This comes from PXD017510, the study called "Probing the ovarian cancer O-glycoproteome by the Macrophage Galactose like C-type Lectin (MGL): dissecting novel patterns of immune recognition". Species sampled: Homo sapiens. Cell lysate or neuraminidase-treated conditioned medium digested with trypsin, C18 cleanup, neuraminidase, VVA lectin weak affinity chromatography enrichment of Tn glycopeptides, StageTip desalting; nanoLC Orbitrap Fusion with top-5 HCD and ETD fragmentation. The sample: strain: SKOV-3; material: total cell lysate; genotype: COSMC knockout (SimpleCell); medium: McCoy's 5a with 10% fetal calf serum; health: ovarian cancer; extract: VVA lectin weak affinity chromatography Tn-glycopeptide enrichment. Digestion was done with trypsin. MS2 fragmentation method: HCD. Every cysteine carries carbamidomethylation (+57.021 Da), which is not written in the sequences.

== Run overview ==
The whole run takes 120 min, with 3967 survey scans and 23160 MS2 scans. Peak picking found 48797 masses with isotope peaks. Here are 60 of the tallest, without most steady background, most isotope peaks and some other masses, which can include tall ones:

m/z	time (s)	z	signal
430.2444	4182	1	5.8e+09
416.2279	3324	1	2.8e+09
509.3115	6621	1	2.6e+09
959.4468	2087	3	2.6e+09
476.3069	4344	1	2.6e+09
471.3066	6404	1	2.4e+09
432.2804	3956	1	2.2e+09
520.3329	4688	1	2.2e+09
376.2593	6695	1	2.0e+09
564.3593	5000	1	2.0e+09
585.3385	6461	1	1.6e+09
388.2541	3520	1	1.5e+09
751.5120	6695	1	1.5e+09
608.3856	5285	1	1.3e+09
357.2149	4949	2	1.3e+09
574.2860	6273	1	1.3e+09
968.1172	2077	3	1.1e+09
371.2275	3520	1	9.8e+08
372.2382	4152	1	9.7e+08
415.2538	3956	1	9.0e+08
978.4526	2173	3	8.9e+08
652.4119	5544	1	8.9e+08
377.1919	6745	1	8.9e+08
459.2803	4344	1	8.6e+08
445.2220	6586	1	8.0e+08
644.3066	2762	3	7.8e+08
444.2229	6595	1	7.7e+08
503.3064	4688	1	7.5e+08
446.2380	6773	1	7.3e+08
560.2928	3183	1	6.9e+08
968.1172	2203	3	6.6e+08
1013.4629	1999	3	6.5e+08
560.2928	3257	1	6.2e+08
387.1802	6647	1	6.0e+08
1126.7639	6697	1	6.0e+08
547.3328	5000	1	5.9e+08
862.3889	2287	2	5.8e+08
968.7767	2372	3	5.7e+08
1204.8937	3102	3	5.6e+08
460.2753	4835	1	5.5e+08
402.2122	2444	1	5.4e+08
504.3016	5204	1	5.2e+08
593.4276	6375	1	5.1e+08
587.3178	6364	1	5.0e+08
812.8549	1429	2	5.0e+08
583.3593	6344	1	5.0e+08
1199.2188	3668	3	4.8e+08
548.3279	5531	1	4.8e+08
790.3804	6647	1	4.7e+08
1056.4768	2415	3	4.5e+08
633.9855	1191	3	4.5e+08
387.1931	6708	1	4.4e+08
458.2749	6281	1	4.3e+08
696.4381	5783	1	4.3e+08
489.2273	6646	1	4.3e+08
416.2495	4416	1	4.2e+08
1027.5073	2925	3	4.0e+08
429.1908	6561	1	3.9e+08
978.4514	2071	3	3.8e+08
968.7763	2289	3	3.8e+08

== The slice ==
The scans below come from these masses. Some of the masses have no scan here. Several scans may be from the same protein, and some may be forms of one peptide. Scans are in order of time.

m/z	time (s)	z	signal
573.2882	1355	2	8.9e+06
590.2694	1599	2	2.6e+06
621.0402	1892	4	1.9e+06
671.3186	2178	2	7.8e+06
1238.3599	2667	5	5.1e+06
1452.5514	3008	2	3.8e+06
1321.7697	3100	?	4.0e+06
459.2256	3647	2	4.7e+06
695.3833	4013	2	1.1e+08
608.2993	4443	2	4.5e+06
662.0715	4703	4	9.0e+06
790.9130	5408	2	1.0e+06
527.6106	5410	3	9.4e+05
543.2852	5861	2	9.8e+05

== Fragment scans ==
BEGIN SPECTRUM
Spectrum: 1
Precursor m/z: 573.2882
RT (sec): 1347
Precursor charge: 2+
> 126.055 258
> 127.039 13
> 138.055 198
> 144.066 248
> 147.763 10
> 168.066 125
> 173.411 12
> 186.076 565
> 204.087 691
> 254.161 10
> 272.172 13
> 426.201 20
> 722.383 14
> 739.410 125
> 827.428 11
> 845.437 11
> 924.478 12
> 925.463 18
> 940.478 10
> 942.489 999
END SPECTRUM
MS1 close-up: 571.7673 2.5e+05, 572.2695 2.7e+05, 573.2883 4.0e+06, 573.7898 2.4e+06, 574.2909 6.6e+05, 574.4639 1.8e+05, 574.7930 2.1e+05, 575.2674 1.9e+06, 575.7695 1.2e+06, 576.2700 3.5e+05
Labelled peaks: none made
Possible sequences: unknown

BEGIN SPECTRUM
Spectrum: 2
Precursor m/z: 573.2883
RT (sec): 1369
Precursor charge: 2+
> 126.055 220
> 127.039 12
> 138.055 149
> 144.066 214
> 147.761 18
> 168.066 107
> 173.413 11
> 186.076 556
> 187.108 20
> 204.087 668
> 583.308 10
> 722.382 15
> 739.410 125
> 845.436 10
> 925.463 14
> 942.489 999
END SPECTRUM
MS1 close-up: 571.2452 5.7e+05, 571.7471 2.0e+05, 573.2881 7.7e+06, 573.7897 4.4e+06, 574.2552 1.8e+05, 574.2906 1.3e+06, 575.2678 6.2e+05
Labelled peaks: none made
Possible sequences: no confident match

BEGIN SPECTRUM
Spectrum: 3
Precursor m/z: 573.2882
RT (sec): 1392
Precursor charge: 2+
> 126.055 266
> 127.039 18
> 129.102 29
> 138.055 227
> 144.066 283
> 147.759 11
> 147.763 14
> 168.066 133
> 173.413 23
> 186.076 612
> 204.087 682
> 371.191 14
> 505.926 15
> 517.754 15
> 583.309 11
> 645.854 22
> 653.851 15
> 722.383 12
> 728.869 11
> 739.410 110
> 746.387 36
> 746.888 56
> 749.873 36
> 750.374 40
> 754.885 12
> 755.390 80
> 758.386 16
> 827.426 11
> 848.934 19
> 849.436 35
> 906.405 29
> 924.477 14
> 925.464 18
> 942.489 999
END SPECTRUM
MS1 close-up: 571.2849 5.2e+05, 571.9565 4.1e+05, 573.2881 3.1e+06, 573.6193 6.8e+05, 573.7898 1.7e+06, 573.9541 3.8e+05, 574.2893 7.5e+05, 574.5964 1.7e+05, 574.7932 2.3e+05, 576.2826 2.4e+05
Labelled peaks: none made
Possible sequences: no confident match

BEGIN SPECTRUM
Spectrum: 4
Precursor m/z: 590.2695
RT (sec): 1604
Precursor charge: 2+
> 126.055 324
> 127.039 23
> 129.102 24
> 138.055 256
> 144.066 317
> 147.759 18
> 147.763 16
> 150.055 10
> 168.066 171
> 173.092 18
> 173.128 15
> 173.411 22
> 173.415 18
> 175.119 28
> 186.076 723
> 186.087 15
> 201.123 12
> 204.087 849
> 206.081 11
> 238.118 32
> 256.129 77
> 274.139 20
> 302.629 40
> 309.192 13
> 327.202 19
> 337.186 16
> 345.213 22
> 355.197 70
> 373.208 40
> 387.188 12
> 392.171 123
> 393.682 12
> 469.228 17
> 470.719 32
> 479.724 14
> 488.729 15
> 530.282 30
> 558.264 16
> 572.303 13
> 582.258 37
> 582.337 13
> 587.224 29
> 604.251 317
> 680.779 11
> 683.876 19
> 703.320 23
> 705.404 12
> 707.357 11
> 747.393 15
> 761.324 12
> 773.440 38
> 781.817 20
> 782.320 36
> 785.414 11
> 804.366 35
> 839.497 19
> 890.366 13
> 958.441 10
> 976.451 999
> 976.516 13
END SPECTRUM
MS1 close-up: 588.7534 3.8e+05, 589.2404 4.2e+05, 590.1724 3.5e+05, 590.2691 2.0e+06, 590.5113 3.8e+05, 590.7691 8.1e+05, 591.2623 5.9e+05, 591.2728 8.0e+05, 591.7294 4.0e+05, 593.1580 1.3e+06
Labelled peaks:
- 175.119: y1 +R
- 392.171: y3 +GC
- 604.251: y5 +PD
- 302.629: y5++
- 703.320: y6 +V
- 804.366: y7 +T
- 173.092: b2 +AT
- 274.139: b3 +T
- 373.208: b4 +V
- 587.224: y5-NH3
- 393.682: y7-H2O++
- 256.129: b3-H2O
- 355.197: b4-H2O
- 345.213: a4
- 138.055: HexNAc fragment oxonium
- 144.066: HexNAc fragment oxonium
- 168.066: HexNAc-2H2O oxonium
- 186.076: HexNAc-H2O oxonium
- 204.087: HexNAc oxonium
- 488.729: Y0++
- 976.451: Y0
- 173.128: int TV-CO
- 201.123: int TV
Possible sequences: {"ATTVPDGCR and O-linked sugar of composition HexNAc1 (+203.079 Da), position not fixed by the fragments": "90%"}

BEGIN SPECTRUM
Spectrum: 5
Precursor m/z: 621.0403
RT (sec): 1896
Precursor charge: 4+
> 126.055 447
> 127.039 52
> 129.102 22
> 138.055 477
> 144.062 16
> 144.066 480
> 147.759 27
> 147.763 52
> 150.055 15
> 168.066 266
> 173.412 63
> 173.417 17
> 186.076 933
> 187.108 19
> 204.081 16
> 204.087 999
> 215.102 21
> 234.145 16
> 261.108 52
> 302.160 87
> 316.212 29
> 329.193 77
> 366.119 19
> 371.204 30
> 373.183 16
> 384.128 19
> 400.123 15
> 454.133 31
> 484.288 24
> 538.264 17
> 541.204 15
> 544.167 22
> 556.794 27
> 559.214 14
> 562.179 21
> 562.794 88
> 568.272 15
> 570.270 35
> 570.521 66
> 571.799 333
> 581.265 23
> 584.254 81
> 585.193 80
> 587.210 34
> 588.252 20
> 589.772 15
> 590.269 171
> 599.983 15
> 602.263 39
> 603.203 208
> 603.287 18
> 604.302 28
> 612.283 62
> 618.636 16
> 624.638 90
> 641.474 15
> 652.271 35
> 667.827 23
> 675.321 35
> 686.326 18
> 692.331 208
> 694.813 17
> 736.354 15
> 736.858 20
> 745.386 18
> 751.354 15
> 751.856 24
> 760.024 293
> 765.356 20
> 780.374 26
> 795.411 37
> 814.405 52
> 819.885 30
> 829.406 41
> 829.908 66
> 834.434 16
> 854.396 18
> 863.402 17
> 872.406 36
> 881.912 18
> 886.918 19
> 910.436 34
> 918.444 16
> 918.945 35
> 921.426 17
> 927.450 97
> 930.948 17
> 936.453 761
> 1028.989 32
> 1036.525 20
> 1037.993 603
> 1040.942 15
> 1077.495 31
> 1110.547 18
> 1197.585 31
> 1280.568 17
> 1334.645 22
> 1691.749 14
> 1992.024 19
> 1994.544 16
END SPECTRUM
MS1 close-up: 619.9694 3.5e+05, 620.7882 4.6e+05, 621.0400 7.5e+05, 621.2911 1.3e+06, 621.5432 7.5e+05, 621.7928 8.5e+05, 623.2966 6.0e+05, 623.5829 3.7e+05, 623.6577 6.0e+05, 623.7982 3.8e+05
Labelled peaks:
- 234.145: y2 +SK
- 371.204: y3 +H
- 484.288: y4 +L
- 795.411: y7 +SSH
- 910.436: y8 +D
- 1110.547: y10 +TV
- 1197.585: y11 +S
- 1334.645: y12 +H
- 667.827: y12++
- 736.354: y13++ +H
- 829.406: y15++ +VS
- 886.918: y16++ +D
- 215.102: b2 +VD
- 538.264: b5 +VSH
- 675.321: b6 +H
- 863.402: b8 +ST
- 1077.495: b10 +VD
- 694.813: b13++ +SSH
- 751.354: b14++ +L
- 819.885: b15++ +H
- 129.102: y1-H2O
- 854.396: b16-H2O++
- 187.108: a2
- 138.055: HexNAc fragment oxonium
- 144.066: HexNAc fragment oxonium
- 168.066: HexNAc-2H2O oxonium
- 186.076: HexNAc-H2O oxonium
- 204.087: HexNAc oxonium
- 624.638: Y0+++
- 692.331: Y1+++
- 936.453: Y0++
- 1037.993: Y1++
- 736.858: y13++ isotope
- 751.856: b14++ isotope
- 829.908: y15++ isotope
Possible sequences: {"VDVSHHSTVDSSHLHSK plus O-linked sugar of composition HexNAc3 (+609.238 Da), site not determined": "90%"}

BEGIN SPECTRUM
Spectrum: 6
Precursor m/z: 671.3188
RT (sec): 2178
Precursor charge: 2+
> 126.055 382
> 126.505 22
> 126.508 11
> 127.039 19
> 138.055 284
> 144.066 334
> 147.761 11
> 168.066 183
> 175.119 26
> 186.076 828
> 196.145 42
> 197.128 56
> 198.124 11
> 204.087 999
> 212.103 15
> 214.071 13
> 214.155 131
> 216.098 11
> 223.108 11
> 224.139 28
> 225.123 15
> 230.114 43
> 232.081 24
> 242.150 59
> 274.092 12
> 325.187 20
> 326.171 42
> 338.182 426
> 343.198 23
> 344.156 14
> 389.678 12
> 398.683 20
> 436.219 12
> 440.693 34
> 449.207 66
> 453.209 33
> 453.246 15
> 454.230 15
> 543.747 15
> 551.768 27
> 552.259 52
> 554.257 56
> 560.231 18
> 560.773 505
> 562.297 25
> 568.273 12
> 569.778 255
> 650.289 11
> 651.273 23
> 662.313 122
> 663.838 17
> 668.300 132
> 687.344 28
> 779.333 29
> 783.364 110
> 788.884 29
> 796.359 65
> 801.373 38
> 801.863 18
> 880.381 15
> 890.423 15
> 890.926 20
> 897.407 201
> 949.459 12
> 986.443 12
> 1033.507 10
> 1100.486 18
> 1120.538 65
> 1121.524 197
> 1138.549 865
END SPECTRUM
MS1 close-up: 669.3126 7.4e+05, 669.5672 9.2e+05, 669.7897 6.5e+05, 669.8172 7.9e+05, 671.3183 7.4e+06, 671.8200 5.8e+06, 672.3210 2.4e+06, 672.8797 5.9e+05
Labelled peaks:
- 175.119: y1 +R
- 338.182: y2 +Y
- 453.209: y3 +D
- 554.257: y4 +T
- 668.300: y5 +N
- 796.359: y6 +Q
- 398.683: y6++
- 897.407: y7 +T
- 449.207: y7++
- 242.150: b2 +QI
- 343.198: b3 +T
- 801.373: b7
- 650.289: y5-H2O
- 651.273: y5-NH3
- 779.333: y6-NH3
- 389.678: y6-H2O++
- 880.381: y7-NH3
- 440.693: y7-NH3++
- 224.139: b2-H2O
- 225.123: b2-NH3
- 325.187: b3-H2O
- 326.171: b3-NH3
- 453.246: b4-H2O
- 454.230: b4-NH3
- 568.273: b5-NH3
- 783.364: b7-H2O
- 214.155: a2
- 138.055: HexNAc fragment oxonium
- 144.066: HexNAc fragment oxonium
- 168.066: HexNAc-2H2O oxonium
- 186.076: HexNAc-H2O oxonium
- 204.087: HexNAc oxonium
- 569.778: Y0++
- 1138.549: Y0
- 212.103: int TQ-H2O
- 216.098: int NT
- 230.114: int TQ
- 344.156: int TQN
Possible sequences: {"QITQNTDYR + O-linked sugar of composition HexNAc1 (+203.079 Da) (site open)": "90%"}

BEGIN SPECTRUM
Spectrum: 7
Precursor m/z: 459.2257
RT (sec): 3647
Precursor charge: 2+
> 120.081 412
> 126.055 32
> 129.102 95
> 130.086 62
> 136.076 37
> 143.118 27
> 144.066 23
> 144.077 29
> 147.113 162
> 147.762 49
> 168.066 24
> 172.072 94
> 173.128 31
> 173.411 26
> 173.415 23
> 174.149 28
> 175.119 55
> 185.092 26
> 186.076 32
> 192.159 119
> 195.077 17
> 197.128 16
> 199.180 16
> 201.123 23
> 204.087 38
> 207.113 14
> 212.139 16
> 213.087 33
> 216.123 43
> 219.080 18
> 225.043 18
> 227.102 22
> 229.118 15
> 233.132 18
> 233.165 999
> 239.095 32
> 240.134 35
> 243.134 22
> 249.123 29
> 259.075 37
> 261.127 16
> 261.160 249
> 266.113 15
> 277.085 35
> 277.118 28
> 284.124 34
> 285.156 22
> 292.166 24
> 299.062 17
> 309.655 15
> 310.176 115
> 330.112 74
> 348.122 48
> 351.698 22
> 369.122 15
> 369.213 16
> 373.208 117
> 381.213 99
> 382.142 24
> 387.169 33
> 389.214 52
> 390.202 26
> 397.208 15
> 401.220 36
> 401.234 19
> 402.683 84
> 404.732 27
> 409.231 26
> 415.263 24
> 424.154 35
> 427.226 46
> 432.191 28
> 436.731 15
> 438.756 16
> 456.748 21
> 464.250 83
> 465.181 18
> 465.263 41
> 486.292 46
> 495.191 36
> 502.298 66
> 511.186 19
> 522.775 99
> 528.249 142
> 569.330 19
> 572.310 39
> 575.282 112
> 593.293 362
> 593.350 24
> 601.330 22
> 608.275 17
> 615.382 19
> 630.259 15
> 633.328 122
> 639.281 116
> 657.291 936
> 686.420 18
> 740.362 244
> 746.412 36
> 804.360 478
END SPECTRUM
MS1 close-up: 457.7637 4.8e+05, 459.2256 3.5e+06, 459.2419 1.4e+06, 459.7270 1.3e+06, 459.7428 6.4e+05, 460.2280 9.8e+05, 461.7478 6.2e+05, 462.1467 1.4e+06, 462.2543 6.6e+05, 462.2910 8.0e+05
Labelled peaks:
- 147.113: y1 +K
- 310.176: y2 +Y
- 381.213: y3 +A
- 528.249: y4 +M(ox)
- 657.291: y5 +E
- 804.360: y6 +F
- 402.683: y6++
- 261.160: b2 +LF
- 390.202: b3 +E
- 608.275: b5 +M(ox)A
- 129.102: y1-H2O
- 130.086: y1-NH3
- 292.166: y2-H2O
- 464.250: y4-CH4SO
- 593.293: y5-CH4SO
- 639.281: y5-H2O
- 740.362: y6-CH4SO
- 233.165: a2
- 427.226: prec-CH4SO++
- 219.080: int M(ox)A
- 249.123: int FE-CO
- 259.075: int EM(ox)-H2O
- 277.085: int EM(ox)
- 277.118: int FE
- 330.112: int EM(ox)A-H2O
- 348.122: int EM(ox)A
- 382.142: int M(ox)AY
- 424.154: int FEM(ox)
- 495.191: int FEM(ox)A
- 511.186: int EM(ox)AY
- 120.081: imm. F
- 136.076: imm. Y
Possible sequences: {"LFEM(ox)AYK": "99%"}

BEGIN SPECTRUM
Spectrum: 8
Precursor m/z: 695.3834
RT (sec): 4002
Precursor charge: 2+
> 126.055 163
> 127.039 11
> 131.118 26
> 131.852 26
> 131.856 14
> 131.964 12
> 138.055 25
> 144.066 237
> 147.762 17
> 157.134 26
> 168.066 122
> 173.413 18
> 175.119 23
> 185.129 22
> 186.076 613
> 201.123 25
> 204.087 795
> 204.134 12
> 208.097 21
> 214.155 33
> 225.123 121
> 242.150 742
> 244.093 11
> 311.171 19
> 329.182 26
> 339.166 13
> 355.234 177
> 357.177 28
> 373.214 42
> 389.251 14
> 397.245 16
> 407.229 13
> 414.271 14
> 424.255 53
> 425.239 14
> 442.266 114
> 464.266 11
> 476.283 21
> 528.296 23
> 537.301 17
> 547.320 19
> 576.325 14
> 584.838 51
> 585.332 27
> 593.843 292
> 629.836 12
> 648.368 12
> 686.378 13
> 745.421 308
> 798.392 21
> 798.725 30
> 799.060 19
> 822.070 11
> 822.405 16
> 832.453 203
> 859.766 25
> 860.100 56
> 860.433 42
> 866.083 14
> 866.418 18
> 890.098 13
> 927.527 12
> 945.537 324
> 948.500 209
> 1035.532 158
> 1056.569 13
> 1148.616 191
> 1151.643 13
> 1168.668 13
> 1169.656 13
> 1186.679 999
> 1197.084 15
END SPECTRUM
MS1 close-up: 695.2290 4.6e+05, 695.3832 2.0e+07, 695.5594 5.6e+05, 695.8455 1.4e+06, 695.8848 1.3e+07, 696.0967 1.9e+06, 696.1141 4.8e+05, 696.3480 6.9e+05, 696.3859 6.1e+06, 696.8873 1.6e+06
Labelled peaks: none made
Possible sequences: none found

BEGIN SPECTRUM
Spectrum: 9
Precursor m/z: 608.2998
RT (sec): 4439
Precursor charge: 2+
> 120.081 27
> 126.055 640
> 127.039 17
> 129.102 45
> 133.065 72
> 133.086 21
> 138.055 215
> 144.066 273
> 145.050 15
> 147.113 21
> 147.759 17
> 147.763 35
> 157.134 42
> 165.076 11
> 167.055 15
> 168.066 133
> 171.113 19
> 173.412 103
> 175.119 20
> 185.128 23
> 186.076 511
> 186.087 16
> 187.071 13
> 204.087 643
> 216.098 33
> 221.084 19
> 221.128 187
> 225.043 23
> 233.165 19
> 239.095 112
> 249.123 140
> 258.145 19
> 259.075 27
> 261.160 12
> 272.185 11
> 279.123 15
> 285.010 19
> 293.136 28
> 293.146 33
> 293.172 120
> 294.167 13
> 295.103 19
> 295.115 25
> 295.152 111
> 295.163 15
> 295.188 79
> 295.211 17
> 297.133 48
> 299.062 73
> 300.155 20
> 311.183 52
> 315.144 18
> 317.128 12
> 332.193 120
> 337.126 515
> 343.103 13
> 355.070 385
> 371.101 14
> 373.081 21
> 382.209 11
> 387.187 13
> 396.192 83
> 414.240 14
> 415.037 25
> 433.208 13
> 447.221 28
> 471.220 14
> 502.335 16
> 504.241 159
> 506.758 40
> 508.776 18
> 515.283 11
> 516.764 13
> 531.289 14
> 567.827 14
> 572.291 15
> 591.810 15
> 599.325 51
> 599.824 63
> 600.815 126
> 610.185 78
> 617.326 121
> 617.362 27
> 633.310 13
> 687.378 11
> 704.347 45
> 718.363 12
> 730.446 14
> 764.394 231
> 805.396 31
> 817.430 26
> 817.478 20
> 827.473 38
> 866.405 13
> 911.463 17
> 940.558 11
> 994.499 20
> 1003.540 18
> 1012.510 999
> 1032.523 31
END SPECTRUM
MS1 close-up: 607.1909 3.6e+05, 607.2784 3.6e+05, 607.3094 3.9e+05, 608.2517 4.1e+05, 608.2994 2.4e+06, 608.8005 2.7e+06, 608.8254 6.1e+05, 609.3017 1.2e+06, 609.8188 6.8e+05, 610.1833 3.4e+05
Labelled peaks:
- 147.113: y1 +K
- 332.193: y3 +GQ
- 447.221: y4 +D
- 504.241: y5 +G
- 617.326: y6 +L
- 764.394: y7 +F
- 911.463: y8 +F
- 249.123: b2 +TF
- 396.192: b3 +F
- 866.405: b8
- 129.102: y1-H2O
- 258.145: y2-NH3
- 221.128: a2
- 138.055: HexNAc fragment oxonium
- 144.066: HexNAc fragment oxonium
- 168.066: HexNAc-2H2O oxonium
- 186.076: HexNAc-H2O oxonium
- 204.087: HexNAc oxonium
- 506.758: Y0++
- 1012.510: Y0
- 171.113: int LG
- 186.087: int GQ
- 233.165: int FL-CO
- 261.160: int FL
- 433.208: int FLGD
- 120.081: imm. F
Possible sequences: {"T(O-HexNAc1)FFLGDGQK": "90%"}

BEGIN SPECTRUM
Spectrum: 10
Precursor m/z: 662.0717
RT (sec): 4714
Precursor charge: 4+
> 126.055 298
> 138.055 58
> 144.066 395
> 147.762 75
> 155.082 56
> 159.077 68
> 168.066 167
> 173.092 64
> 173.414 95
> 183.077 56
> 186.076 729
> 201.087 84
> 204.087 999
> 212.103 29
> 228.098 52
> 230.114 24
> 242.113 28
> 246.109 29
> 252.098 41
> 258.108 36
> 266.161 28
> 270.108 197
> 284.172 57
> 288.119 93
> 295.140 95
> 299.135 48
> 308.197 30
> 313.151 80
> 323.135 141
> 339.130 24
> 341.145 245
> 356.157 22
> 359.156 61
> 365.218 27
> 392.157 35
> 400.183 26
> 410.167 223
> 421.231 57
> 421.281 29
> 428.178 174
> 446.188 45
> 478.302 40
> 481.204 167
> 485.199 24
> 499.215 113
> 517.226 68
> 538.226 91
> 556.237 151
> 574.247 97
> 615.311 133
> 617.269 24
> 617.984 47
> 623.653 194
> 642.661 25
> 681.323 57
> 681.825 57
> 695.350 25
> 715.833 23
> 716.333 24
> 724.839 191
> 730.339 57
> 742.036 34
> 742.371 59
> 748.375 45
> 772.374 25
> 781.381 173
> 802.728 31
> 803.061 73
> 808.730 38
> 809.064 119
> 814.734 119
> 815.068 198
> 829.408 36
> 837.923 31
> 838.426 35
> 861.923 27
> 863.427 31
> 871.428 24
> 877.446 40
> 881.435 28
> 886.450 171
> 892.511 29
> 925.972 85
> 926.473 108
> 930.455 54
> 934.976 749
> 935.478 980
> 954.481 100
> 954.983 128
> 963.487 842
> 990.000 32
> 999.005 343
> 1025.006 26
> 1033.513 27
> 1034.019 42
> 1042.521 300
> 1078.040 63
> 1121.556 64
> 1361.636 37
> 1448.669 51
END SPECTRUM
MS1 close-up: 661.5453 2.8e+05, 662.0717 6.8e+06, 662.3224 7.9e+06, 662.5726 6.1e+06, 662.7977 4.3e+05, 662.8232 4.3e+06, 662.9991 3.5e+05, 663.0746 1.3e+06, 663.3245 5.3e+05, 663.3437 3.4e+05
Labelled peaks:
- 284.172: y2 +HK
- 421.231: y3 +H
- 615.311: y5 +GH
- 730.339: y6 +D
- 829.408: y7 +V
- 930.455: y8 +T
- 1361.636: y12
- 681.323: y12++
- 1448.669: y13 +S
- 724.839: y13++
- 781.381: y14++ +L
- 837.923: y15++ +I
- 886.450: y16++ +P
- 934.976: y17++ +P
- 623.653: y17+++
- 963.487: y18++ +G
- 642.661: y18+++
- 999.005: y19++ +A
- 1042.521: y20++ +S
- 695.350: y20+++
- 1078.040: y21++ +A
- 1121.556: y22++ +S
- 201.087: b2 +EA
- 288.119: b3 +S
- 359.156: b4 +A
- 446.188: b5 +S
- 517.226: b6 +A
- 574.247: b7 +G
- 881.435: b10 +PPI
- 266.161: y2-H2O
- 715.833: y13-H2O++
- 772.374: y14-H2O++
- 877.446: y16-H2O++
- 925.972: y17-H2O++
- 954.481: y18-H2O++
- 990.000: y19-H2O++
- 1033.513: y20-H2O++
- 183.077: b2-H2O
- 270.108: b3-H2O
- 341.145: b4-H2O
- 428.178: b5-H2O
- 499.215: b6-H2O
- 556.237: b7-H2O
- 863.427: b10-H2O
- 173.092: a2
- 138.055: HexNAc fragment oxonium
- 144.066: HexNAc fragment oxonium
- 168.066: HexNAc-2H2O oxonium
- 186.076: HexNAc-H2O oxonium
- 204.087: HexNAc oxonium
- 814.734: Y0+++
- 155.082: int GP
- 159.077: int AS
- 212.103: int ASA-H2O
- 228.098: int SAS-H2O
- 230.114: int ASA
- 246.109: int SAS
- 308.197: int PPI
- 313.151: int SAGP
- 365.218: int GPPI
- 421.281: int PPIL
- 681.825: y12++ isotope
- 716.333: y13-H2O++ isotope
- 815.068: Y0+++ isotope
- 838.426: y15++ isotope
- 926.473: y17-H2O++ isotope
- 935.478: y17++ isotope
- 954.983: y18-H2O++ isotope
- 1034.019: y20-H2O++ isotope
Possible sequences: {"EASASAGPPILSGTCLTVDGHHHK plus O-linked sugar of composition HexNAc1 (+203.079 Da), site not determined": "90%"}

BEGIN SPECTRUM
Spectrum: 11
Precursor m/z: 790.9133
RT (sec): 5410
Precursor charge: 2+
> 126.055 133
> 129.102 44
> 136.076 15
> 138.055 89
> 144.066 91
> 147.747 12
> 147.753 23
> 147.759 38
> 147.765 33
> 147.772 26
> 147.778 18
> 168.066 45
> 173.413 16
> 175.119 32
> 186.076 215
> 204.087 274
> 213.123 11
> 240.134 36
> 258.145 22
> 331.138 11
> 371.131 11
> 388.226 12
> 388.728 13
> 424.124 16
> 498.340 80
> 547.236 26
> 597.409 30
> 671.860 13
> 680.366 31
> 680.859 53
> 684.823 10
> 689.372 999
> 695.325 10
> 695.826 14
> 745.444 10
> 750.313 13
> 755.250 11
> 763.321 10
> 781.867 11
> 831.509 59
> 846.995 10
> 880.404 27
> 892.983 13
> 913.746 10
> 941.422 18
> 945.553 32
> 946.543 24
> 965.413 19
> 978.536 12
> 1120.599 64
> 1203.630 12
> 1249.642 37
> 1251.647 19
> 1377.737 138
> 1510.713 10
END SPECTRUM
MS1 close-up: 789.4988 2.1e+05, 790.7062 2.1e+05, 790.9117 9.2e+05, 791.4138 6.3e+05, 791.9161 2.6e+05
Labelled peaks:
- 175.119: y1 +R
- 498.340: y4 +PLL
- 597.409: y5 +V
- 831.509: y7 +SF
- 946.543: y8 +D
- 1120.599: y10 +SS
- 1249.642: y11 +E
- 258.145: b2 +KE
- 547.236: b5 +SSD
- 880.404: b8 +SFV
- 1203.630: b11 +PLL
- 240.134: b2-H2O
- 763.321: b7-H2O
- 138.055: HexNAc fragment oxonium
- 144.066: HexNAc fragment oxonium
- 168.066: HexNAc-2H2O oxonium
- 186.076: HexNAc-H2O oxonium
- 204.087: HexNAc oxonium
- 689.372: Y0++
- 1377.737: Y0
Possible sequences: {"KESSDSFVPLLR plus O-linked sugar of composition HexNAc1 (+203.079 Da), site not determined": "90%"}

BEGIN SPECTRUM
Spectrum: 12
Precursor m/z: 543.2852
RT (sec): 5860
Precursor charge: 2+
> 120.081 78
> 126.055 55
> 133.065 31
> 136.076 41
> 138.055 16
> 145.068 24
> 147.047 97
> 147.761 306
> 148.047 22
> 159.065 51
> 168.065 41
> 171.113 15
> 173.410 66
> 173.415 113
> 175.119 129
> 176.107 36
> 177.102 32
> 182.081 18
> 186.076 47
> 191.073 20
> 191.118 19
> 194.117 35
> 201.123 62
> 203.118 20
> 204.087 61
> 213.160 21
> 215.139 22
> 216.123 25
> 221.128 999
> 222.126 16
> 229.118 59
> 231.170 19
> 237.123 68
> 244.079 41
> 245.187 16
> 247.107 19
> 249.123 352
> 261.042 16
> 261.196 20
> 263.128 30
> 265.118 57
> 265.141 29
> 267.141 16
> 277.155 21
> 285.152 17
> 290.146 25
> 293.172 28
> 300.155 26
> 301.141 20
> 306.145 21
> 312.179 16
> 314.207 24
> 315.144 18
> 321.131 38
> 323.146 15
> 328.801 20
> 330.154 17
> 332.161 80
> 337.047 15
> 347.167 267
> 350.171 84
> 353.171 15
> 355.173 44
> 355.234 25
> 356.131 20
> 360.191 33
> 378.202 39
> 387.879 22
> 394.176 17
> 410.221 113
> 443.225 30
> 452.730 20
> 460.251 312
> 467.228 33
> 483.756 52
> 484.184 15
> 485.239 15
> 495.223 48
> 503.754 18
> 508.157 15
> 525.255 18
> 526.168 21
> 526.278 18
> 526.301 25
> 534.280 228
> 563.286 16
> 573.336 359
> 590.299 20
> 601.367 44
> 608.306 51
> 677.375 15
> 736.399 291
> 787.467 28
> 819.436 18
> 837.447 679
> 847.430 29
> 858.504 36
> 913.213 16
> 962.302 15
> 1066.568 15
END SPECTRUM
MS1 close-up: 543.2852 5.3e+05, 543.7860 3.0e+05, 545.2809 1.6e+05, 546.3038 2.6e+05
Labelled peaks:
- 175.119: y1 +R
- 290.146: y2 +D
- 347.167: y3 +G
- 460.251: y4 +L
- 573.336: y5 +L
- 736.399: y6 +Y
- 837.447: y7 +T
- 249.123: b2 +TF
- 350.171: b3 +T
- 443.225: y4-NH3
- 360.191: y6-NH3++
- 819.436: y7-H2O
- 410.221: y7-H2O++
- 483.756: y8-H2O++
- 332.161: b3-H2O
- 495.223: b4-H2O
- 608.306: b5-H2O
- 221.128: a2
- 534.280: prec-H2O++
- 171.113: int LG
- 237.123: int TY-CO
- 247.107: int TY-H2O
- 265.118: int TY
- 277.155: int YL
- 378.202: int TYL
- 120.081: imm. F
- 136.076: imm. Y
Possible sequences: {"TFTYLLGDR": "99%"}

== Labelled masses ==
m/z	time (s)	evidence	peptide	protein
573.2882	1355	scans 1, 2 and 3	unknown	-
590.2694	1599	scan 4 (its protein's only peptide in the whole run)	ATTVPDGCR with O-linked sugar of composition HexNAc1 (+203.079 Da) (unlocalised)	GPRC5A (rests on one peptide)
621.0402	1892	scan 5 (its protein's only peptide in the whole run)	VDVSHHSTVDSSHLHSK with O-linked sugar of composition HexNAc3 (+609.238 Da); the site is not settled	LYSMD3 (rests on one peptide)
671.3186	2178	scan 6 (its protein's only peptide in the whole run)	QITQNTDYR plus O-linked sugar of composition HexNAc1 (+203.079 Da), site not determined	GLG1 (rests on one peptide)
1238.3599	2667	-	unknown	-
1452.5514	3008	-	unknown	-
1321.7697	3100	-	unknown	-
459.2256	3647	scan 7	LFEM(ox)AYK	HSPA9
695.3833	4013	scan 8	unknown	-
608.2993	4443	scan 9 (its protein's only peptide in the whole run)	T(O-HexNAc1)FFLGDGQK	GALNT10 (rests on one peptide)
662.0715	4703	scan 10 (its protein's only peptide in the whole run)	EASASAGPPILSGTCLTVDGHHHK with O-linked sugar of composition HexNAc1 (+203.079 Da) (unlocalised)	CRIM1 (rests on one peptide)
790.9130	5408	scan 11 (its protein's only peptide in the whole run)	KESSDSFVPLLR plus O-linked sugar of composition HexNAc1 (+203.079 Da), site not determined	GALNT12 (rests on one peptide)
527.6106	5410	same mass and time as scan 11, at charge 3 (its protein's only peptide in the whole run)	KESSDSFVPLLR with O-linked sugar of composition HexNAc1 (+203.079 Da) (unlocalised)	GALNT12 (rests on one peptide)
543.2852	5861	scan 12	TFTYLLGDR	ETHE1